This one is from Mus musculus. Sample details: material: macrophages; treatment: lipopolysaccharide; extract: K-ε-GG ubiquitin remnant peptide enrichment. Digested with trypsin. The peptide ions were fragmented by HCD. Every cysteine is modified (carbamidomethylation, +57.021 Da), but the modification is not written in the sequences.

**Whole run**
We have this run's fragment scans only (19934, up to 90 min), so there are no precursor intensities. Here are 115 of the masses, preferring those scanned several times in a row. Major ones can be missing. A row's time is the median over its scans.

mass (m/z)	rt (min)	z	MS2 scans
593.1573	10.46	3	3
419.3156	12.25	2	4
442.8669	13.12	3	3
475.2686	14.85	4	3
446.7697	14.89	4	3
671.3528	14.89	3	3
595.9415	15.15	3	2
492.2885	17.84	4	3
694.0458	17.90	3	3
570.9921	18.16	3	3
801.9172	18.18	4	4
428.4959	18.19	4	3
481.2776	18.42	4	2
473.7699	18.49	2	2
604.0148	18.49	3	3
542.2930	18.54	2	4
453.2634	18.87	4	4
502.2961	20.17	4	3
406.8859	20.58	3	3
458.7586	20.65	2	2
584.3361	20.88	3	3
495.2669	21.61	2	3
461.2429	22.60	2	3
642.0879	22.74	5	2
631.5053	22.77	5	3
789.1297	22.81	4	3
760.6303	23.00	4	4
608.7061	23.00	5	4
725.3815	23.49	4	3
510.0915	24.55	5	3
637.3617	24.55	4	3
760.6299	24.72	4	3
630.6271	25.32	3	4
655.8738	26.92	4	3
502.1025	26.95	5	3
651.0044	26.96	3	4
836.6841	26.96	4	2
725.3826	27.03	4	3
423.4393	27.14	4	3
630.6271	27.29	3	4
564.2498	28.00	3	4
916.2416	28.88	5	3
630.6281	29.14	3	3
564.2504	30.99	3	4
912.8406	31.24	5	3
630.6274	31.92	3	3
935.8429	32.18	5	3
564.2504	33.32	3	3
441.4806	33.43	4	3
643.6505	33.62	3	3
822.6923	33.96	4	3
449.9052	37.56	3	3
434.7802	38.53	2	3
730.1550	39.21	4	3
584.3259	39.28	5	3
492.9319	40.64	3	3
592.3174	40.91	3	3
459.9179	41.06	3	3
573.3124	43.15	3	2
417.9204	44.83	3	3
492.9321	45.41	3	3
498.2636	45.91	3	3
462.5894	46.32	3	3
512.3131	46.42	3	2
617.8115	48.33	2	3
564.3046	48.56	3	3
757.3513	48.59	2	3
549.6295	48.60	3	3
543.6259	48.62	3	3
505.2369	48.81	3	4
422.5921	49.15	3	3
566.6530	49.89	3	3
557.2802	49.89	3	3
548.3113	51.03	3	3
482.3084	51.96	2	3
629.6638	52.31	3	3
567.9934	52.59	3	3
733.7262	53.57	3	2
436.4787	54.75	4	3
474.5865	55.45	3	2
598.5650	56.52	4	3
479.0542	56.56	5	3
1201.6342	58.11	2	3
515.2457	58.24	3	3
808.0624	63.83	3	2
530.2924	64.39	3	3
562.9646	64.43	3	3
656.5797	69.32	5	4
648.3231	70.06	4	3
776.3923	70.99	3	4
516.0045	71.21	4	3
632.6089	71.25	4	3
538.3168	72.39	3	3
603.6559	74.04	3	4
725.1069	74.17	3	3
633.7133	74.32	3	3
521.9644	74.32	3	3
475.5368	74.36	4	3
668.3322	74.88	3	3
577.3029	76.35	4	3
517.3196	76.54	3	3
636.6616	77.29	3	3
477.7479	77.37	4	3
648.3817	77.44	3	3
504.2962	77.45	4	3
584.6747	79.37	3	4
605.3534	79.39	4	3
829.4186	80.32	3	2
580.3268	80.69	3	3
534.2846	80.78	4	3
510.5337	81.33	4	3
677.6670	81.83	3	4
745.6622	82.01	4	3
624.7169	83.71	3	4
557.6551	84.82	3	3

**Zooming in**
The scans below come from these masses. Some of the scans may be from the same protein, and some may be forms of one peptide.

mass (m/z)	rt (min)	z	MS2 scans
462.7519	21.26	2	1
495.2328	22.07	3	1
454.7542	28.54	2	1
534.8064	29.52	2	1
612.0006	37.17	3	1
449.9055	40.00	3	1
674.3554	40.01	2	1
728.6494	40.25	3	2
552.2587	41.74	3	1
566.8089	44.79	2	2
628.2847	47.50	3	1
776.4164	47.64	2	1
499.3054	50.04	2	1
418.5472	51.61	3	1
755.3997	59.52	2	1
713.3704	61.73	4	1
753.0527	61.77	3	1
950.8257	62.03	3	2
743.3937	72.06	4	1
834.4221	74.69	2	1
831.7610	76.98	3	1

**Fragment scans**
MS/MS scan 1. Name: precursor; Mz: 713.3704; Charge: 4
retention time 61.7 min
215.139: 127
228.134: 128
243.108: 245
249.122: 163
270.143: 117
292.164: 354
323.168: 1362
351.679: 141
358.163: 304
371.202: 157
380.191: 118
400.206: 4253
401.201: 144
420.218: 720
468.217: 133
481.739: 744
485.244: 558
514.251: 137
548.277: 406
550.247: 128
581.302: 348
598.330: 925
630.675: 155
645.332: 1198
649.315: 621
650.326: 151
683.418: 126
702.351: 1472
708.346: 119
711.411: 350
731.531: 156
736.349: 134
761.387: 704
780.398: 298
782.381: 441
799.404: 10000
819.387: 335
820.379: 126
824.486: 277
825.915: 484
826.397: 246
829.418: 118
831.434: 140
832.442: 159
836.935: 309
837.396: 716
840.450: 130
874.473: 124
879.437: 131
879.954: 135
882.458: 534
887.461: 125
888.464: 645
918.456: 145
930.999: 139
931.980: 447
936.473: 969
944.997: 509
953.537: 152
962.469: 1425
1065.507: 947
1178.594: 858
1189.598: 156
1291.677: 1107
Fragment assignments:
ion	m/z
y8	799.404
y8 2+	400.206
y7	702.351
y9	962.469
y6 2+	323.168
y6	645.332
b11	1291.677
b8	936.473
b9	1065.507
internal IK[GG]QN	598.330
b10	1178.594
y9 2+	481.739
y4	420.218
b7	837.396
b14 2+	888.464
b5	649.315
internal K[GG]QN	485.244
b15 2+	944.997
y8-NH3	782.381
y5	548.277
b2	292.164
b7-H2O	819.387
y14 2+	836.935
internal EEV	358.163
y13 2+	780.398
internal QN	243.108
internal K[GG]Q	371.202
y11	1189.598
y12-H2O 2+	650.326
b8-H2O	918.456
y7 2+	351.679
b13 2+	831.434
b14-NH3 2+	879.954
b6	736.349
internal NI	228.134
b4	550.247
b7-NH3	820.379
internal PGPQ	380.191
Match: YKEEVSTVELIK[GG]QNIYPGPQASSR
Est. probability: 0.99

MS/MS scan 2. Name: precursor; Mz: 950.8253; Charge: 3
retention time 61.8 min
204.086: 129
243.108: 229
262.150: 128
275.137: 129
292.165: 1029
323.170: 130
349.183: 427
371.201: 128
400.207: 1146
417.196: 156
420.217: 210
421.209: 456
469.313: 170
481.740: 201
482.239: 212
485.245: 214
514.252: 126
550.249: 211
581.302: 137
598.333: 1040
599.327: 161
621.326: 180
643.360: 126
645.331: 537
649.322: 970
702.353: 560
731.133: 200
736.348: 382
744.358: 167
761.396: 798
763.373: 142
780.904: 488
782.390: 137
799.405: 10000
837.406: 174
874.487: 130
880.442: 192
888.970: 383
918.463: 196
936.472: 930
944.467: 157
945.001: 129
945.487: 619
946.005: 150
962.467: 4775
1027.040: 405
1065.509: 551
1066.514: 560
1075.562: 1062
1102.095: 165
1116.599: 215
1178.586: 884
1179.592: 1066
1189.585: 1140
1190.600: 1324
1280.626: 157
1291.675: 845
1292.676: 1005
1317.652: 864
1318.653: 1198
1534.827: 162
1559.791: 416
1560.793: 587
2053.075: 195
Same neutral mass as scan 1, at another charge and at about the same time. Recurring here: that scan's y6, y6 2+, y7, y8, y8 2+, y9, y9 2+ and y11.
Fragment assignments:
ion	m/z
y8	799.405
y9	962.467
y12 isotope	1318.653
y8 2+	400.207
y11	1189.585
b10 isotope	1179.592
y10	1075.562
internal IK[GG]QN	598.333
b2	292.165
b11 isotope	1292.676
b5	649.322
b8	936.472
b10	1178.586
y12	1317.652
b11	1291.675
y13 isotope	1560.793
b9 isotope	1066.514
y7	702.353
b9	1065.509
y6	645.331
b3	421.209
y3	349.183
y13	1559.791
b6	736.348
internal QN	243.108
internal K[GG]QN	485.245
y9 2+ isotope	482.239
b4	550.249
y4	420.217
y9 2+	481.740
b8-H2O	918.463
a5	621.326
b7	837.406
internal LIK[GG]	469.313
y9-H2O	944.467
internal EVST	417.196
y8-NH3	782.390
y6 2+	323.170
b15 2+	945.001
b2-NH3	275.137
y2	262.150
internal K[GG]Q	371.201
Match: YKEEVSTVELIK[GG]QNIYPGPQASSR
Est. probability: 0.99

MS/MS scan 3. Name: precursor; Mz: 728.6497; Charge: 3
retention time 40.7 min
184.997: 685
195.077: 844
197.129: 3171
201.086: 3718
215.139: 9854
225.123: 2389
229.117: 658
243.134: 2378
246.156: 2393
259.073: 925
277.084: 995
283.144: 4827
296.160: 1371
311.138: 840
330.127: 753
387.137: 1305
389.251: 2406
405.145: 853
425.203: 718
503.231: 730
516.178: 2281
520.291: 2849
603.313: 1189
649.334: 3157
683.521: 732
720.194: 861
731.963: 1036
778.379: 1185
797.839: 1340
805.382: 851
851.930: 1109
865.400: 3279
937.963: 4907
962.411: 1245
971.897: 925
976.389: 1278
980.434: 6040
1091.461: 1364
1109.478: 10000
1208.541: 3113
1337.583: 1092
Fragment assignments:
ion	m/z
y8	1109.478
a2	215.139
y7	980.434
internal AE	201.086
y6	865.400
y4	649.334
y9	1208.541
y3	520.291
y2	389.251
b2-H2O	225.123
b2	243.134
b3-H2O	296.160
y8-H2O	1091.461
y12-H2O 2+	797.839
b8	976.389
y5	778.379
y10	1337.583
internal M[Oxidation]E	277.084
internal M[Oxidation]E-H2O	259.073
internal EQM[Oxidation]	405.145
internal AEE	330.127
internal EMK[GG]	503.231
b4-H2O	425.203
internal EV	229.117
Match: ELAEEQM[Oxidation]EVEDSEEMK[GG]K
Est. probability: 0.98

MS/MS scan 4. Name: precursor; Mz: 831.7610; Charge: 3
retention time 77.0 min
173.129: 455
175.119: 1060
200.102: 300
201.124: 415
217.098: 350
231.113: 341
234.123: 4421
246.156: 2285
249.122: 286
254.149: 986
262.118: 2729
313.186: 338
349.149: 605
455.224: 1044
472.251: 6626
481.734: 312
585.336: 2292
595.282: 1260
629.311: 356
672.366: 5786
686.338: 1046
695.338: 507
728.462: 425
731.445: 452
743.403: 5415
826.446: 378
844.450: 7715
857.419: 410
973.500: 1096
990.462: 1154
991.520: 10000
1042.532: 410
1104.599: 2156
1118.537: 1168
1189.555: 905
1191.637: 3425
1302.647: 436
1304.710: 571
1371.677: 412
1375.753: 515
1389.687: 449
Fragment assignments:
ion	m/z
y9	991.520
y8	844.450
y4	472.251
y6	672.366
y7	743.403
a2	234.123
y11	1191.637
b2	262.118
y5	585.336
y2	246.156
y10	1104.599
b10 2+	595.282
b8	990.462
y9-H2O	973.500
y1	175.119
b12-H2O 2+	686.338
y4-NH3	455.224
b10	1189.555
b3	349.149
y12	1304.710
y13	1375.753
b12 2+	695.338
internal LS-CO	173.129
b12	1389.687
b11	1302.647
internal LS	201.124
b12-H2O	1371.677
y8-H2O	826.446
internal FT-H2O	231.113
internal IQA	313.186
internal QA	200.102
internal FT	249.122
Match: NFSGK[GG]DNIQALSIFTASLPEAR
Est. probability: 0.99

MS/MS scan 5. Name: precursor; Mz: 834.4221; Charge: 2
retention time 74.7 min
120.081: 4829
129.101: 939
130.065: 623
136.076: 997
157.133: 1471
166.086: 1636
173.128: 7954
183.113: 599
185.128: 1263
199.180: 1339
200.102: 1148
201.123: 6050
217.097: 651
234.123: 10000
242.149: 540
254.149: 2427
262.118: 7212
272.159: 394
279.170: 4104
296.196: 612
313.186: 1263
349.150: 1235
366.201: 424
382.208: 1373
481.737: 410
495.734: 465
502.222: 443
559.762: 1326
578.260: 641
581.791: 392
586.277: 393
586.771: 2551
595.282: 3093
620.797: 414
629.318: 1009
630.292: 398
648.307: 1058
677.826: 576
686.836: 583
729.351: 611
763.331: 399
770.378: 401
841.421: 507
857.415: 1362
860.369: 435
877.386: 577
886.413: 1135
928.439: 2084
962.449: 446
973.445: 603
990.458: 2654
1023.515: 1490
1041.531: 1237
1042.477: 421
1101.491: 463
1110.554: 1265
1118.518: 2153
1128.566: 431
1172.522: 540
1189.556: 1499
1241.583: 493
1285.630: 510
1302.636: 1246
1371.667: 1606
Compared with scan 4, this peptide measures about 825.43 Da lighter. Recurring here: that scan's b2, b3, b8, b10, b10 2+ and b11. Moved by the same mass: that scan's y9 to 166.086 (y1 here), y10 to 279.170 (y2 here), y11 to 366.201 (y3 here).
Fragment assignments:
ion	m/z
a2	234.123
internal LS-CO	173.128
b2	262.118
internal LS	201.123
imm(F)	120.081
y2	279.170
b10 2+	595.282
b8	990.458
b10-NH3 2+	586.771
internal ALS-H2O	254.149
b9	1118.518
y1	166.086
b12-H2O	1371.667
b10	1189.556
internal AL-CO	157.133
b9 2+	559.762
internal AL	185.128
internal IQA	313.186
b11	1302.636
b3	349.150
internal QA	200.102
b5	648.307
internal LS-H2O	183.113
internal IQ	242.149
b10-NH3	1172.522
b8 2+	495.734
b9-NH3	1101.491
internal SGK[GG]D	502.222
y3	366.201
b6	763.331
b5-H2O	630.292
internal ALS	272.159
b10-H2O 2+	586.277
Match: NFSGK[GG]DNIQALSIF
Est. probability: 0.99

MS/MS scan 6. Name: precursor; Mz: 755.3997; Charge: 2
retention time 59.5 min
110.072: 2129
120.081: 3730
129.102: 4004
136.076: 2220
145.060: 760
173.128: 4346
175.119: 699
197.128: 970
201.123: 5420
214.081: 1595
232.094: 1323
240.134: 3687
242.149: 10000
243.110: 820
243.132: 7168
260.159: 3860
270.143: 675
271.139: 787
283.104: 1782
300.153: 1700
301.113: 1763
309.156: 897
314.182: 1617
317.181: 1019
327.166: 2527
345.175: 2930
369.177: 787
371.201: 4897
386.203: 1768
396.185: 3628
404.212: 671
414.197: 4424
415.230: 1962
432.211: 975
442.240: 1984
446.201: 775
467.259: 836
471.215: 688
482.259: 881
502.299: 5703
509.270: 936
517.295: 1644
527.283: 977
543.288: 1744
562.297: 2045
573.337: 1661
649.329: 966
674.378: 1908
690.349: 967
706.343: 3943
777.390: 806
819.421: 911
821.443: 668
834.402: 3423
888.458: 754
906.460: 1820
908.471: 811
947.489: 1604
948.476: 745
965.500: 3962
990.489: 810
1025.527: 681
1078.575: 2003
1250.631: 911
Fragment assignments:
ion	m/z
y2-H2O	242.149
y2-NH3	243.132
y3	502.299
b2	201.123
internal K[GG]Q	371.201
b5-H2O	414.197
a2	173.128
y8	965.500
y2	260.159
imm(F)	120.081
b3-H2O	240.134
b4	345.175
b4-H2O	327.166
internal FTAK[GG]	562.297
y9	1078.575
internal AK[GG]Q	442.240
internal TAK[GG]	415.230
y5	674.378
internal TAK[GG]Q	543.288
y4	573.337
internal AK[GG]	314.182
y8-H2O	947.489
a4	317.181
b6-H2O	527.283
b5	432.211
y13-NH3 2+	690.349
b12	1250.631
y7	908.471
b11-H2O	990.489
internal SG	145.060
y8-NH3	948.476
a5	404.212
y6	821.443
Match: LSGSSLGSFTAK[GG]QL
Est. probability: 0.99

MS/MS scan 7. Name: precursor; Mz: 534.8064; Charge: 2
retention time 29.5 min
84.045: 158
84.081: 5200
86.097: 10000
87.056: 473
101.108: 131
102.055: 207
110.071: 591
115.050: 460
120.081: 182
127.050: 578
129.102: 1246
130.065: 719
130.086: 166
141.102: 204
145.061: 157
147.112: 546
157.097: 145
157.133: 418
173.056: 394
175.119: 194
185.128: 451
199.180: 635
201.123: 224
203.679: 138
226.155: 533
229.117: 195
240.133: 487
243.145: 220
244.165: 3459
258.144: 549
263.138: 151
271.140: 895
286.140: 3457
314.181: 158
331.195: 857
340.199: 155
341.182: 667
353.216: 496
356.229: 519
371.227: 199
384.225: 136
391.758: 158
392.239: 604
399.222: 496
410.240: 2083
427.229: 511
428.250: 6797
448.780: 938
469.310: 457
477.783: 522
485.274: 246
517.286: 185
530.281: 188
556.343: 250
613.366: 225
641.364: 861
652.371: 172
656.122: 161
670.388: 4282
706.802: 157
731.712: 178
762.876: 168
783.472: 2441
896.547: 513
Fragment assignments:
ion	m/z
imm(L/I)	86.097
y4	428.250
imm(K-NH3)	84.081
y5	670.388
y2	244.165
b3	286.140
y6	783.472
y4-H2O	410.240
y1-H2O	129.102
y7 2+	448.780
b5	641.364
y3	331.195
y6 2+	392.239
a3	258.144
y1	147.112
y2-H2O	226.155
internal LK[GG]	356.229
y7	896.547
internal K[GG]PS	427.229
b4	399.222
internal LLK[GG]	469.310
b2	173.056
a5	613.366
internal DL-CO	201.123
a4	371.227
internal DL	229.117
y5-H2O	652.371
y1-NH3	130.086
a2	145.061
internal K[GG]P	340.199
imm(K)	101.108
Match: GDLLK[GG]PSPK
Est. probability: 0.99

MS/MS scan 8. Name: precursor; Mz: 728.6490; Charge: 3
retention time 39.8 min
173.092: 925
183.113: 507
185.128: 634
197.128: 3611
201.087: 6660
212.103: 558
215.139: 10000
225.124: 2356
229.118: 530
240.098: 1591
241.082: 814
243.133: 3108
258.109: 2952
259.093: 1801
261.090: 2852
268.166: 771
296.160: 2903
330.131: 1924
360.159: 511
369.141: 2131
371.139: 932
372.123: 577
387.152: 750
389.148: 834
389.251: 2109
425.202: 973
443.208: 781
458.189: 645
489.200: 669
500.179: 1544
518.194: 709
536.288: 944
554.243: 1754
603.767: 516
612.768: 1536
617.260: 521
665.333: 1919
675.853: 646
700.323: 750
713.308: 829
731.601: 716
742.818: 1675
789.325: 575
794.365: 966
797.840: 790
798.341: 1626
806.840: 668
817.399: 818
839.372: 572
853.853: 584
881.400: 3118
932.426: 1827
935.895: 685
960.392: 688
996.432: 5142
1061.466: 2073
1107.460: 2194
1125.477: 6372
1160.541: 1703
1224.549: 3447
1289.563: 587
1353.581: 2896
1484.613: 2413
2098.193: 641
Fragment assignments:
ion	m/z
a2	215.139
internal AE	201.087
y8	1125.477
y7	996.432
y9	1224.549
y6	881.400
b2	243.133
internal EQ	258.109
b3-H2O	296.160
y10	1353.581
internal ME	261.090
y11	1484.613
b2-H2O	225.124
y8-H2O	1107.460
internal EEQ-H2O	369.141
y2	389.251
internal AEE	330.131
y4	665.333
y7-CH4SO	932.426
internal EE	259.093
b5-H2O	554.243
y9-CH4SO	1160.541
y11 2+	742.818
y12-NH3 2+	798.341
internal EQ-H2O	240.098
y9 2+	612.768
b4-H2O	425.202
y5	794.365
y3	536.288
internal EQM-H2O	371.139
internal AE-CO	173.092
internal EQM	389.148
y6-CH4SO	817.399
internal EE-H2O	241.082
y12-H2O 2+	797.840
b4	443.208
b6	700.323
internal EEQ	387.152
internal EEQM	518.194
b8	960.392
y14 2+	935.895
internal MEVE	489.200
y12 2+	806.840
internal AEEQ	458.189
internal LA	185.128
internal EV	229.118
y9-H2O 2+	603.767
internal MEV	360.159
Match: ELAEEQMEVEDSEEM[Oxidation]K[GG]K
Est. probability: 0.85
Other possibilities: ELAEEQMEVEDSEEM[Oxidation]KK[GG] (0.10)
Same sequence; the site is what is uncertain.

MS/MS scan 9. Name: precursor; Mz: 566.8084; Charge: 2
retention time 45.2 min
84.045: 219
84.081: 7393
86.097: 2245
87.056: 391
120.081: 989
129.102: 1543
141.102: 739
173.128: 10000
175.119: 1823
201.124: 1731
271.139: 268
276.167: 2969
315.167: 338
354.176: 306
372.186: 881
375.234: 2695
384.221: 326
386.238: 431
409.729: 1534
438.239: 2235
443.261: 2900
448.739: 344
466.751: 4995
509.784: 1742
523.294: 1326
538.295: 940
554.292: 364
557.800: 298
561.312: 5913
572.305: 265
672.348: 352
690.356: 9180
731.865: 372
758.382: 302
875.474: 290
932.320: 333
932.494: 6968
Fragment assignments:
ion	m/z
a2	173.128
y5	690.356
y6	932.494
y4	561.312
y6 2+	466.751
y2	276.167
b3	443.261
y3	375.234
imm(L/I)	86.097
y1	175.119
b2	201.124
y7 2+	523.294
internal K[GG]E	372.186
b4-H2O	554.292
y5-H2O	672.348
internal K[GG]E-H2O	354.176
b5	758.382
precursor-H2O 2+	557.800
b4	572.305
imm(E-H2O)	84.045
Match: SLK[GG]EWVTR
Est. probability: 0.99

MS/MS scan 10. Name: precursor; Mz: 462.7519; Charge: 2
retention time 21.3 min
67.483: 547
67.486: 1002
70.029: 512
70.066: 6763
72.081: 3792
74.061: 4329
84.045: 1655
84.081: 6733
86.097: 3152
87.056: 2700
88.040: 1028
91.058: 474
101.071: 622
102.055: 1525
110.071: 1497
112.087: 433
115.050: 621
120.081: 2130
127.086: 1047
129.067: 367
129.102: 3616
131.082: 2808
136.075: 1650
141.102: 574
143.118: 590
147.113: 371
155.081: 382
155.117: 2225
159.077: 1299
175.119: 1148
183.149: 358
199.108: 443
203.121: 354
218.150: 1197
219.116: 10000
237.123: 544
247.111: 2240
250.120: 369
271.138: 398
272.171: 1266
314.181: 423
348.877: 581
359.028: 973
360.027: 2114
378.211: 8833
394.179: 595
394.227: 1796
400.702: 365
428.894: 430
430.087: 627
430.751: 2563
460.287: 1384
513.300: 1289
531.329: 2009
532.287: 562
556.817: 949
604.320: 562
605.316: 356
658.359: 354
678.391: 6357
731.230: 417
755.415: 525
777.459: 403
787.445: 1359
Fragment assignments:
ion	m/z
a2	219.116
imm(K-NH3)	84.081
y5	678.391
imm(V)	72.081
y1-H2O	129.102
precursor-CH4SO 2+	430.751
b2	247.111
imm(F)	120.081
y4	531.329
y3	460.287
y2	218.150
b3	394.179
internal FAK[GG]A	532.287
y6	777.459
y1	147.113
Match: M[Oxidation]VFAK[GG]AK
Est. probability: 0.99

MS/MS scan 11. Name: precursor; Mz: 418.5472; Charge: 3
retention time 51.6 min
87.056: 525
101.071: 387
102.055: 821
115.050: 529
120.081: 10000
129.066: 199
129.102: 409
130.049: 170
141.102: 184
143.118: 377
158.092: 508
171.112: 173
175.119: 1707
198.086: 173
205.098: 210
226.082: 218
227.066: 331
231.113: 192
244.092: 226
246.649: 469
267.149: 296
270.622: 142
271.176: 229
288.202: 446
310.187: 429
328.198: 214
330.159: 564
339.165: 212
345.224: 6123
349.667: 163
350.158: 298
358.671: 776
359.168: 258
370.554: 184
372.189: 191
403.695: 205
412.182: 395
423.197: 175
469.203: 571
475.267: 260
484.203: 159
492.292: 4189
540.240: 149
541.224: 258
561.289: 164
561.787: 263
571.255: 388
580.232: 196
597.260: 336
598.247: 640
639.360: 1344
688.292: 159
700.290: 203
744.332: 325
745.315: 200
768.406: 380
Fragment assignments:
ion	m/z
imm(F)	120.081
y3	345.224
y4	492.292
y1	175.119
y5	639.360
imm(E)	102.055
b4-NH3	598.247
b3-NH3	469.203
y1-NH3	158.092
y4 2+	246.649
y2	288.202
a1	101.071
y6	768.406
internal GL-CO	143.118
b4-H2O	597.260
b2-NH3	227.066
b5-H2O	744.332
y4-NH3	475.267
y2-NH3	271.176
b2	244.092
b2-H2O	226.082
y3-NH3	328.198
internal FG	205.098
b5-NH3	745.315
internal K[GG]E	372.189
internal GL	171.112
Match: QDK[GG]EFFGLR
Est. probability: 0.99

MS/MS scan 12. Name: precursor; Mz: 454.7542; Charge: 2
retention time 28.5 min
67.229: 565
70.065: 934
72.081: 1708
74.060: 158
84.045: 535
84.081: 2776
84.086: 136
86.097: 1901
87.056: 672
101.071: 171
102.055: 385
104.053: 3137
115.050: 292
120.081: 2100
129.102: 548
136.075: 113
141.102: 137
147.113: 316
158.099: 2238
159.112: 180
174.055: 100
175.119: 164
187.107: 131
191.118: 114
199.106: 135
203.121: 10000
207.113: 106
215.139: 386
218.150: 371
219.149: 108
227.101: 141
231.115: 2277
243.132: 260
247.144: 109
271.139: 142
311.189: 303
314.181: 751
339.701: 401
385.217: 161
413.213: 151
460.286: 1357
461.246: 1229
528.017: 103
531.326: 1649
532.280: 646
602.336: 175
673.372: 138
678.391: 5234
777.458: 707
Relative to scan 10, this peptide measures about 16.00 Da lighter. Recurring here: scan 10's y1, y2, y3, y4, y5 and y6. Shifted by that mass: that scan's b2 to 231.115.
Fragment assignments:
ion	m/z
a2	203.121
y5	678.391
imm(M)	104.053
imm(K-NH3)	84.081
b2	231.115
imm(F)	120.081
imm(V)	72.081
y4	531.326
y3	460.286
internal FAK[GG]	461.246
internal AK[GG]	314.181
y6	777.458
y1-H2O	129.102
y5 2+	339.701
y2	218.150
y1	147.113
internal AK[GG]A	385.217
internal VF	247.144
internal VF-CO	219.149
Match: MVFAK[GG]AK
Est. probability: 0.98

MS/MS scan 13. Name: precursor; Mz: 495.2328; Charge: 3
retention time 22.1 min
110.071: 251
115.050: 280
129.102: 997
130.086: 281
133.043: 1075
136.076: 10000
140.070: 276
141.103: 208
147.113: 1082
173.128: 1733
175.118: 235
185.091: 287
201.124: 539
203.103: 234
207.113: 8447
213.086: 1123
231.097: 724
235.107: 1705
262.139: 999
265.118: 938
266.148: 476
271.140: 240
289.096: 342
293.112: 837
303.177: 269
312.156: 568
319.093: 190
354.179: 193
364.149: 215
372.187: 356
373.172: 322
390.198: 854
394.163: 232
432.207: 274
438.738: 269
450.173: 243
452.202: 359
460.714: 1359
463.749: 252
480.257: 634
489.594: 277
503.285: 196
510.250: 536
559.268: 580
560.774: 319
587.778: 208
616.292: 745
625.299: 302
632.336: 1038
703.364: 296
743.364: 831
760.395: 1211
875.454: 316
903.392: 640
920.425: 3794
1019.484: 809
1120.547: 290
Fragment assignments:
ion	m/z
imm(Y)	136.076
a2	207.113
y6	920.425
internal TV-CO	173.128
b2	235.107
y6 2+	460.714
y5	760.395
internal ET-H2O	213.086
y1	147.113
imm(C(cam))	133.043
y4	632.336
y2	262.139
y1-H2O	129.102
internal YE-CO	265.118
y3	390.198
internal YE	293.112
y5-NH3	743.364
y7	1019.484
y9-H2O 2+	616.292
internal ET	231.097
y6-NH3	903.392
internal TV	201.124
y7 2+	510.250
y6-NH3 2+	452.202
y3-H2O	372.187
internal CQ	289.096
y3-NH3	373.172
y8 2+	560.774
y9 2+	625.299
y8	1120.547
y1-NH3	130.086
internal ET-CO	203.103
internal YET	394.163
b3	364.149
Match: AYETVCQK[GG]QDK
Est. probability: 0.99

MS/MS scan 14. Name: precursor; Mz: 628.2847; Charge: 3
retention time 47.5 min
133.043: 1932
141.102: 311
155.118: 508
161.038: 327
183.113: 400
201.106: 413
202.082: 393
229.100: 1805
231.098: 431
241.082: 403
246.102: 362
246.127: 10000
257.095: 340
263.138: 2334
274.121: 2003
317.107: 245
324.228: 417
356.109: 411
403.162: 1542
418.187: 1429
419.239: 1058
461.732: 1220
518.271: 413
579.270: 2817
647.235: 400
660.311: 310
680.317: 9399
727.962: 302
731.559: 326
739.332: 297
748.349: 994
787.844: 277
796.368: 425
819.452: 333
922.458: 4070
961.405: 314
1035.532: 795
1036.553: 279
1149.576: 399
Fragment assignments:
ion	m/z
a2	246.127
y5	680.317
y6	922.458
y4	579.270
y2	263.138
b2	274.121
a1	133.043
b3	403.162
internal TCR	418.187
y6 2+	461.732
y3	419.239
y7	1035.532
y12-H2O 2+	796.368
y7 2+	518.271
b5	647.235
y8	1149.576
internal SN	202.082
b8	961.405
internal DSN	317.107
Match: CLEEDSNLK[GG]TCRPF
Est. probability: 0.99

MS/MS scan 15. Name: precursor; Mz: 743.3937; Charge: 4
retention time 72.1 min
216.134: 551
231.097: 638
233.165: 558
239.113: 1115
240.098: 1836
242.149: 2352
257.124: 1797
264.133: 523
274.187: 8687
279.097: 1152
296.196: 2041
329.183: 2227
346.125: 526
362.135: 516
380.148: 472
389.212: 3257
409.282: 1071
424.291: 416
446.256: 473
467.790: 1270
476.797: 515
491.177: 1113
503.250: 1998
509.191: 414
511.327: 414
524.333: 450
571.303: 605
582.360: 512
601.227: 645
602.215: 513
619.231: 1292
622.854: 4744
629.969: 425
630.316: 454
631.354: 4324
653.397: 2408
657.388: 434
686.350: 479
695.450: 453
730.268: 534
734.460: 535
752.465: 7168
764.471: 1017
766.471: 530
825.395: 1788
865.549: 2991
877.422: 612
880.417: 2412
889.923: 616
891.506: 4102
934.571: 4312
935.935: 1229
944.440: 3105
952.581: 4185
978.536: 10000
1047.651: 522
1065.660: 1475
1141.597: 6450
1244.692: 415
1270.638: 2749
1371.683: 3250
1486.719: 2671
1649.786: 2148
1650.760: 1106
Fragment assignments:
ion	m/z
y7	978.536
y2	274.187
b8	752.465
y8	1141.597
y4	631.354
b10-H2O	934.571
b10	952.581
y6	891.506
y3	389.212
y10	1371.683
y14-H2O 2+	944.440
b9	865.549
y9	1270.638
y11	1486.719
y13-H2O 2+	880.417
b7	653.397
b3	242.149
b4	329.183
y12	1649.786
internal PVV	296.196
internal QQ	257.124
y12 2+	825.395
b11	1065.660
b10-H2O 2+	467.790
internal YD	279.097
internal PVVL	409.282
internal TE	231.097
y8 2+	571.303
internal SK	216.134
b8-H2O	734.460
internal DTE	346.125
b11-H2O	1047.651
b10 2+	476.797
y10 2+	686.350
y6 2+	446.256
b11-H2O 2+	524.333
internal KPVV	424.291
internal YDTE	509.191
Match: GLASKPVVLSLQQYDTEYSFLK[GG]DVR
Est. probability: 0.99

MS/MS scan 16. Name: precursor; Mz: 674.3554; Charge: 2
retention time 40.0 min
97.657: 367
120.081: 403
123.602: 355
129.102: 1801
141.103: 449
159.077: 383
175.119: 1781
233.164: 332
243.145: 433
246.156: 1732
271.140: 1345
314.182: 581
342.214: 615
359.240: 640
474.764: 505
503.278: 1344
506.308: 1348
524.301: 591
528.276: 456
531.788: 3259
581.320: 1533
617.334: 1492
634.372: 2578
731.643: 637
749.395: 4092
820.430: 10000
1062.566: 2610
Fragment assignments:
ion	m/z
y7	820.430
y6	749.395
y8 2+	531.788
y8	1062.566
y5	634.372
y1	175.119
y2	246.156
y9 2+	581.320
y5-NH3	617.334
y4	506.308
y3	359.240
y3-NH3	342.214
internal K[GG]A	314.182
b4	528.276
imm(F)	120.081
a2	159.077
Match: ADVK[GG]ADQFIAR
Est. probability: 0.99

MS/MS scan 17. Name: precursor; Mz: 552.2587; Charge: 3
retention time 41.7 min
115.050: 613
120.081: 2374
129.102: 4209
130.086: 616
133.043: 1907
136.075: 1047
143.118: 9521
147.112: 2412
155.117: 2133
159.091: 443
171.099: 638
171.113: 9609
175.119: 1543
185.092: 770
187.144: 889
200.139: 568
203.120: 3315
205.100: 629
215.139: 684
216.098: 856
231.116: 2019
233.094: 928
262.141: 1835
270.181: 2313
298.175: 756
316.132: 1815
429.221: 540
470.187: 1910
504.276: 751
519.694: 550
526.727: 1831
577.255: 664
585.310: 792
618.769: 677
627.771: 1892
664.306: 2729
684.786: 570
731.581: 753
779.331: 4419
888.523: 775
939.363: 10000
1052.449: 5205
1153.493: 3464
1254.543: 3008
Fragment assignments:
ion	m/z
y6	939.363
b2	171.113
a2	143.118
y7	1052.449
y5	779.331
y1-H2O	129.102
y8	1153.493
internal VM-CO	203.120
y9	1254.543
y4	664.306
y1	147.112
b3	270.181
internal VM	231.116
y6 2+	470.187
imm(C(cam))	133.043
y9 2+	627.771
y2	262.141
y7 2+	526.727
internal MT	233.094
internal TL-CO	187.144
b6-H2O	585.310
y3	504.276
internal TL	215.139
y9-H2O 2+	618.769
y8 2+	577.255
internal MT-CO	205.100
y1-NH3	130.086
y10-NH3 2+	684.786
Match: VAVMTTLCDCK[GG]DK
Est. probability: 0.99

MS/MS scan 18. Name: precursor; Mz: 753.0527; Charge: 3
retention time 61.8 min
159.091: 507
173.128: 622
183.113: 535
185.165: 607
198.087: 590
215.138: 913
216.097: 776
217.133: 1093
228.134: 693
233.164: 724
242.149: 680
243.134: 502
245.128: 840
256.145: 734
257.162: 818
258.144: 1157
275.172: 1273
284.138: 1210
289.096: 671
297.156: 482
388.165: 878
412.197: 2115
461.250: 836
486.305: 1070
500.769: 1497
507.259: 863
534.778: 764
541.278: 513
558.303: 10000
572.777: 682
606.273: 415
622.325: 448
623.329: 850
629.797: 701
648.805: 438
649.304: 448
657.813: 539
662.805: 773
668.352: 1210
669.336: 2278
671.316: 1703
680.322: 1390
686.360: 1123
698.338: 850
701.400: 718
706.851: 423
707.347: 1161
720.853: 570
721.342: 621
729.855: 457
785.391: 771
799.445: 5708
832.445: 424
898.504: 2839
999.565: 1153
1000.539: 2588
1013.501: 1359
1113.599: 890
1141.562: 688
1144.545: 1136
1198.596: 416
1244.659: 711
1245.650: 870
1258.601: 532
Fragment assignments:
ion	m/z
y4	558.303
y6	799.445
y7	898.504
y5-NH3	669.336
internal QPW	412.197
b10-H2O 2+	671.316
b10 2+	680.322
b7	1013.501
y2	275.172
internal PW	284.138
y2-NH3	258.144
y8	999.565
b8	1144.545
y5	686.360
a2	215.138
y9	1113.599
b7 2+	507.259
y3	461.250
y2-H2O	257.162
internal NT	216.097
b5	785.391
internal PW-CO	256.145
y10	1244.659
b9 2+	629.797
b8 2+	572.777
internal LQ	242.149
b11-NH3 2+	721.342
internal NT-H2O	198.087
b11-H2O 2+	720.853
b9	1258.601
y4-NH3	541.278
imm(W)	159.091
b2	243.134
b11 2+	729.855
b4	622.325
Match: LEK[GG]HYLDMNTVLQPWQK
Est. probability: 0.99

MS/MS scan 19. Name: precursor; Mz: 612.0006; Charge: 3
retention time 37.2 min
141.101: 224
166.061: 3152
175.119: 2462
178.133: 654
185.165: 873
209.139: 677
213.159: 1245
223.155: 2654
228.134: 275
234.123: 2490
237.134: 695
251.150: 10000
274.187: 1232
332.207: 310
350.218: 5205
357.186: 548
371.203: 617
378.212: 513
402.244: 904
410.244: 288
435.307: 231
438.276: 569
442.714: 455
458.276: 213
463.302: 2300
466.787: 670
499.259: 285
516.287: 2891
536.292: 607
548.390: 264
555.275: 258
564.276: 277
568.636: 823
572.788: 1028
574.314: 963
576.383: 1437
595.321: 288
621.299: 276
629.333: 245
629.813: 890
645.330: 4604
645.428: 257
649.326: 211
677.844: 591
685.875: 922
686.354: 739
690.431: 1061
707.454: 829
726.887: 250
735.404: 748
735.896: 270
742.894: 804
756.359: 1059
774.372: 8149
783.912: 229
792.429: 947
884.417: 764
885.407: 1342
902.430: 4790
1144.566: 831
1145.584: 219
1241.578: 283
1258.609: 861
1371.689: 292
Fragment assignments:
ion	m/z
b2	251.150
y6	774.372
b3	350.218
y7	902.430
y5	645.330
y4	516.287
a2	223.155
y1	175.119
b4	463.302
b5	576.383
y7-NH3	885.407
internal VL	213.159
y2	274.187
b6	690.431
y6-H2O	756.359
y8 2+	572.788
y12 2+	792.429
y3	402.244
y9 2+	629.813
internal VL-CO	185.165
y9	1258.609
y8	1144.566
y11 2+	742.894
y7-H2O	884.417
y10 2+	686.354
internal HV	237.134
internal HV-CO	209.139
b7 2+	466.787
internal K[GG]Q	371.203
y10-NH3 2+	677.844
internal NK[GG]	357.186
y7-H2O 2+	442.714
b3-H2O	332.207
y10	1371.689
y4-NH3	499.259
y9-NH3	1241.578
y8-NH3 2+	564.276
y9-NH3 2+	621.299
internal LN	228.134
a5	548.390
a4	435.307
y12-NH3 2+	783.912
b7-NH3 2+	458.276
Match: LHVLLNK[GG]QEENQVR
Est. probability: 0.99

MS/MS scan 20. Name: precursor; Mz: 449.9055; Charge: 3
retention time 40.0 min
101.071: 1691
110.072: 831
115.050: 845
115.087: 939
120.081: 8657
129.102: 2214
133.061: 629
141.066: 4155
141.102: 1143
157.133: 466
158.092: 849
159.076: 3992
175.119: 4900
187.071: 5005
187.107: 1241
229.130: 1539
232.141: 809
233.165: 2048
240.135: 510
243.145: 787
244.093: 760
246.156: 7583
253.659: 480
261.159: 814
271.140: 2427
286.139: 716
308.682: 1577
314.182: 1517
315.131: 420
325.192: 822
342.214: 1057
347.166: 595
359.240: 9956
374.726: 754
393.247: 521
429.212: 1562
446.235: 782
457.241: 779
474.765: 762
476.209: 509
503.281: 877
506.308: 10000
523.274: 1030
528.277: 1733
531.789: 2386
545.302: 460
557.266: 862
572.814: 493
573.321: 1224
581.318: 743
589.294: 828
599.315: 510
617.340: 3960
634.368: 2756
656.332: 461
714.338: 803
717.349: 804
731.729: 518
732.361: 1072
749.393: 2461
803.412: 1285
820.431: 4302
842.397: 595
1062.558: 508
Same neutral mass as scan 16, at another charge and at about the same time. The peaks in common include scan 16's y2, y3, y4, y5, y6, y7, y8 2+ and y9 2+.
Fragment assignments:
ion	m/z
y4	506.308
y3	359.240
imm(F)	120.081
y2	246.156
b2	187.071
y1	175.119
y7	820.431
a2	159.076
y5-NH3	617.340
y5	634.368
y6	749.393
y8 2+	531.789
internal FI-CO	233.165
b4	528.277
imm(Q)	101.071
y2-NH3	229.130
internal K[GG]A	314.182
y7-NH3	803.412
y6-NH3	732.361
y3-NH3	342.214
y8-NH3 2+	523.274
internal K[GG]ADQ	557.266
y1-NH3	158.092
internal FI	261.159
b6	714.338
internal DVK[GG]	457.241
internal DQ	244.093
y9 2+	581.318
b3	286.139
b7	842.397
b5	599.315
y9-NH3 2+	572.814
y4 2+	253.659
internal ADQ	315.131
Match: ADVK[GG]ADQFIAR
Est. probability: 0.99

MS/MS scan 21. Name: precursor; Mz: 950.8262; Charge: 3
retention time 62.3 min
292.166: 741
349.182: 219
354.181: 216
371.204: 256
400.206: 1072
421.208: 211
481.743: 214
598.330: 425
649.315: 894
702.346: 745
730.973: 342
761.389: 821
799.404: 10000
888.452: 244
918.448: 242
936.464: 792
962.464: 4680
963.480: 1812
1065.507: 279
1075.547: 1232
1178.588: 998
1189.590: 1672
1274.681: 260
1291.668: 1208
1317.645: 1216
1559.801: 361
The same precursor as scan 2 and at about the same time. Recurring here: that scan's y8, y8 2+, y9, y9 2+, y10, y11, y12 and y13.
Fragment assignments:
ion	m/z
y8	799.404
y9	962.464
y11	1189.590
y10	1075.547
y12	1317.645
b11	1291.668
y8 2+	400.206
b10	1178.588
b5	649.315
b8	936.464
y7	702.346
b2	292.166
internal IK[GG]QN	598.330
y13	1559.801
b9	1065.507
internal K[GG]Q	371.204
b14 2+	888.452
b8-H2O	918.448
y3	349.182
y9 2+	481.743
b3	421.208
Match: YKEEVSTVELIK[GG]QNIYPGPQASSR
Est. probability: 0.99

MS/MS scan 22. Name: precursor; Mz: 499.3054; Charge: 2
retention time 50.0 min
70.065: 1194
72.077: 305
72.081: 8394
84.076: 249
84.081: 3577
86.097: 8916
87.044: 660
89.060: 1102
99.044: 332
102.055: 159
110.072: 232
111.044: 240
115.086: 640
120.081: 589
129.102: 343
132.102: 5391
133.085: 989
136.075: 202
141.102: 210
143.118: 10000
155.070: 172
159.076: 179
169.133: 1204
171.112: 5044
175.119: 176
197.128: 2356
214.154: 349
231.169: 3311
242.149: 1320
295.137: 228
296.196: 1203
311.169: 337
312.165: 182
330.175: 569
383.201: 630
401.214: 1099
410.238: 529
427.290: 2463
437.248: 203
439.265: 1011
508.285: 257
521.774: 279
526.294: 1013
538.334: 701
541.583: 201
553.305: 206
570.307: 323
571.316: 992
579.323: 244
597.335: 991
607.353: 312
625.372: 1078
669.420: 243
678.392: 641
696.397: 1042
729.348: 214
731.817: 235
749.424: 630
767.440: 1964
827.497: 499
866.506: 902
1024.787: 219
Fragment assignments:
ion	m/z
a2	143.118
imm(L/I)	86.097
imm(V)	72.081
y1	132.102
b2	171.112
y2	231.169
y4	427.290
internal PV	197.128
b7	767.440
b3	242.149
internal PV-CO	169.133
internal PVV	296.196
imm(P)	70.065
internal ASK[GG]	401.214
internal SK[GG]PV	526.294
internal K[GG]PV	439.265
b5	571.316
b8	866.506
internal K[GG]PVV	538.334
internal ASK[GG]-H2O	383.201
b7-H2O	749.424
internal SK[GG]	330.175
y7	827.497
a3	214.154
b4-H2O	311.169
y5	669.420
b5-H2O	553.305
internal SK[GG]-H2O	312.165
internal AS	159.076
Match: GLASK[GG]PVVL
Est. probability: 0.99

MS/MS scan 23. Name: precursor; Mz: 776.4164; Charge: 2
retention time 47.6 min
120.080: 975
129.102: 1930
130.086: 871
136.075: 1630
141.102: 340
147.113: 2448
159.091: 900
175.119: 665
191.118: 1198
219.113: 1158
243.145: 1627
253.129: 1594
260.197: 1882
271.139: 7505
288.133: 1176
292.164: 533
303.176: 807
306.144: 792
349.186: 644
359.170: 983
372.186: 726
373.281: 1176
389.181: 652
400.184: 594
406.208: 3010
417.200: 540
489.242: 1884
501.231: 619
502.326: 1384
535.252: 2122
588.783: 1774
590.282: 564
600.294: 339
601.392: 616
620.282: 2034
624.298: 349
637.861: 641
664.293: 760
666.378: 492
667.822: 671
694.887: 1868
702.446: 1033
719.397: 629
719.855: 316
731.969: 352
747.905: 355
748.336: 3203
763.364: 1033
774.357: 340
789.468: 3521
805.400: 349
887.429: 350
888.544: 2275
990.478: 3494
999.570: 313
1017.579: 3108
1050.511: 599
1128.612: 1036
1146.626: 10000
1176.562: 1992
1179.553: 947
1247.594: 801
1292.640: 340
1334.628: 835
Fragment assignments:
ion	m/z
y10	1146.626
y7	789.468
y9	1017.579
b2	406.208
y1	147.113
y8	888.544
b3	535.252
y1-H2O	129.102
y2	260.197
y11 2+	694.887
imm(Y)	136.075
y4	502.326
y3	373.281
y10-H2O	1128.612
b5	763.364
y6	702.446
b9	1179.553
y1-NH3	130.086
b4	664.293
internal K[GG]E	372.186
b2-NH3	389.181
internal K[GG]EE	501.231
y5	601.392
b8	1050.511
b9 2+	590.282
internal EVST	417.200
b10	1292.640
y9-H2O	999.570
Match: YK[GG]EEVSTVELIK
Est. probability: 0.99

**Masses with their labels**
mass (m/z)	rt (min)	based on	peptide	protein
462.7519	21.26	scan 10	M[Oxidation]VFAK[GG]AK	Rnf213
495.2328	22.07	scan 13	AYETVCQK[GG]QDK	Rnf213
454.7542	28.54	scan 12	MVFAK[GG]AK	Rnf213
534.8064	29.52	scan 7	GDLLK[GG]PSPK	Rnf213
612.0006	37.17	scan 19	LHVLLNK[GG]QEENQVR	Rnf213
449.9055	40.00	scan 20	ADVK[GG]ADQFIAR	Rnf213
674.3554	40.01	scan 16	ADVK[GG]ADQFIAR	Rnf213
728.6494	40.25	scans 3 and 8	ELAEEQM[Oxidation]EVEDSEEMK[GG]K	Rnf213
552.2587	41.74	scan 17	VAVMTTLCDCK[GG]DK	Rnf213
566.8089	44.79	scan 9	SLK[GG]EWVTR	Rnf213
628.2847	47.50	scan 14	CLEEDSNLK[GG]TCRPF	Rnf213
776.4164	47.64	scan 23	YK[GG]EEVSTVELIK	Rnf213
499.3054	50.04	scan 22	GLASK[GG]PVVL	Rnf213
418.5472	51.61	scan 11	QDK[GG]EFFGLR	Rnf213
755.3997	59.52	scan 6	LSGSSLGSFTAK[GG]QL	Rnf213
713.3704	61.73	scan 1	YKEEVSTVELIK[GG]QNIYPGPQASSR	Rnf213
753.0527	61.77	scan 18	LEK[GG]HYLDMNTVLQPWQK	Rnf213
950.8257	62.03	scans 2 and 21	YKEEVSTVELIK[GG]QNIYPGPQASSR	Rnf213
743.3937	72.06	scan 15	GLASKPVVLSLQQYDTEYSFLK[GG]DVR	Rnf213
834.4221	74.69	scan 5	NFSGK[GG]DNIQALSIF	Rnf213
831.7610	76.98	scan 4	NFSGK[GG]DNIQALSIFTASLPEAR	Rnf213

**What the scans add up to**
- Scans 1, 2, 3, 4, 5, 6, 7, 8, 9, 10, 11, 12, 13, 14, 15, 16, 17, 18, 19, 20, 21, 22 and 23: 18 peptides of E3 ubiquitin-protein ligase RNF213 (Rnf213, E9Q555). These scans cover residues 2899-2915, 2923-2929, 2947-2992, 3128-3144, 3158-3168, 3229-3242, 3298-3322, 3446-3462, 3531-3552, 3822-3830 and 3908-3934 of its 5148 residues.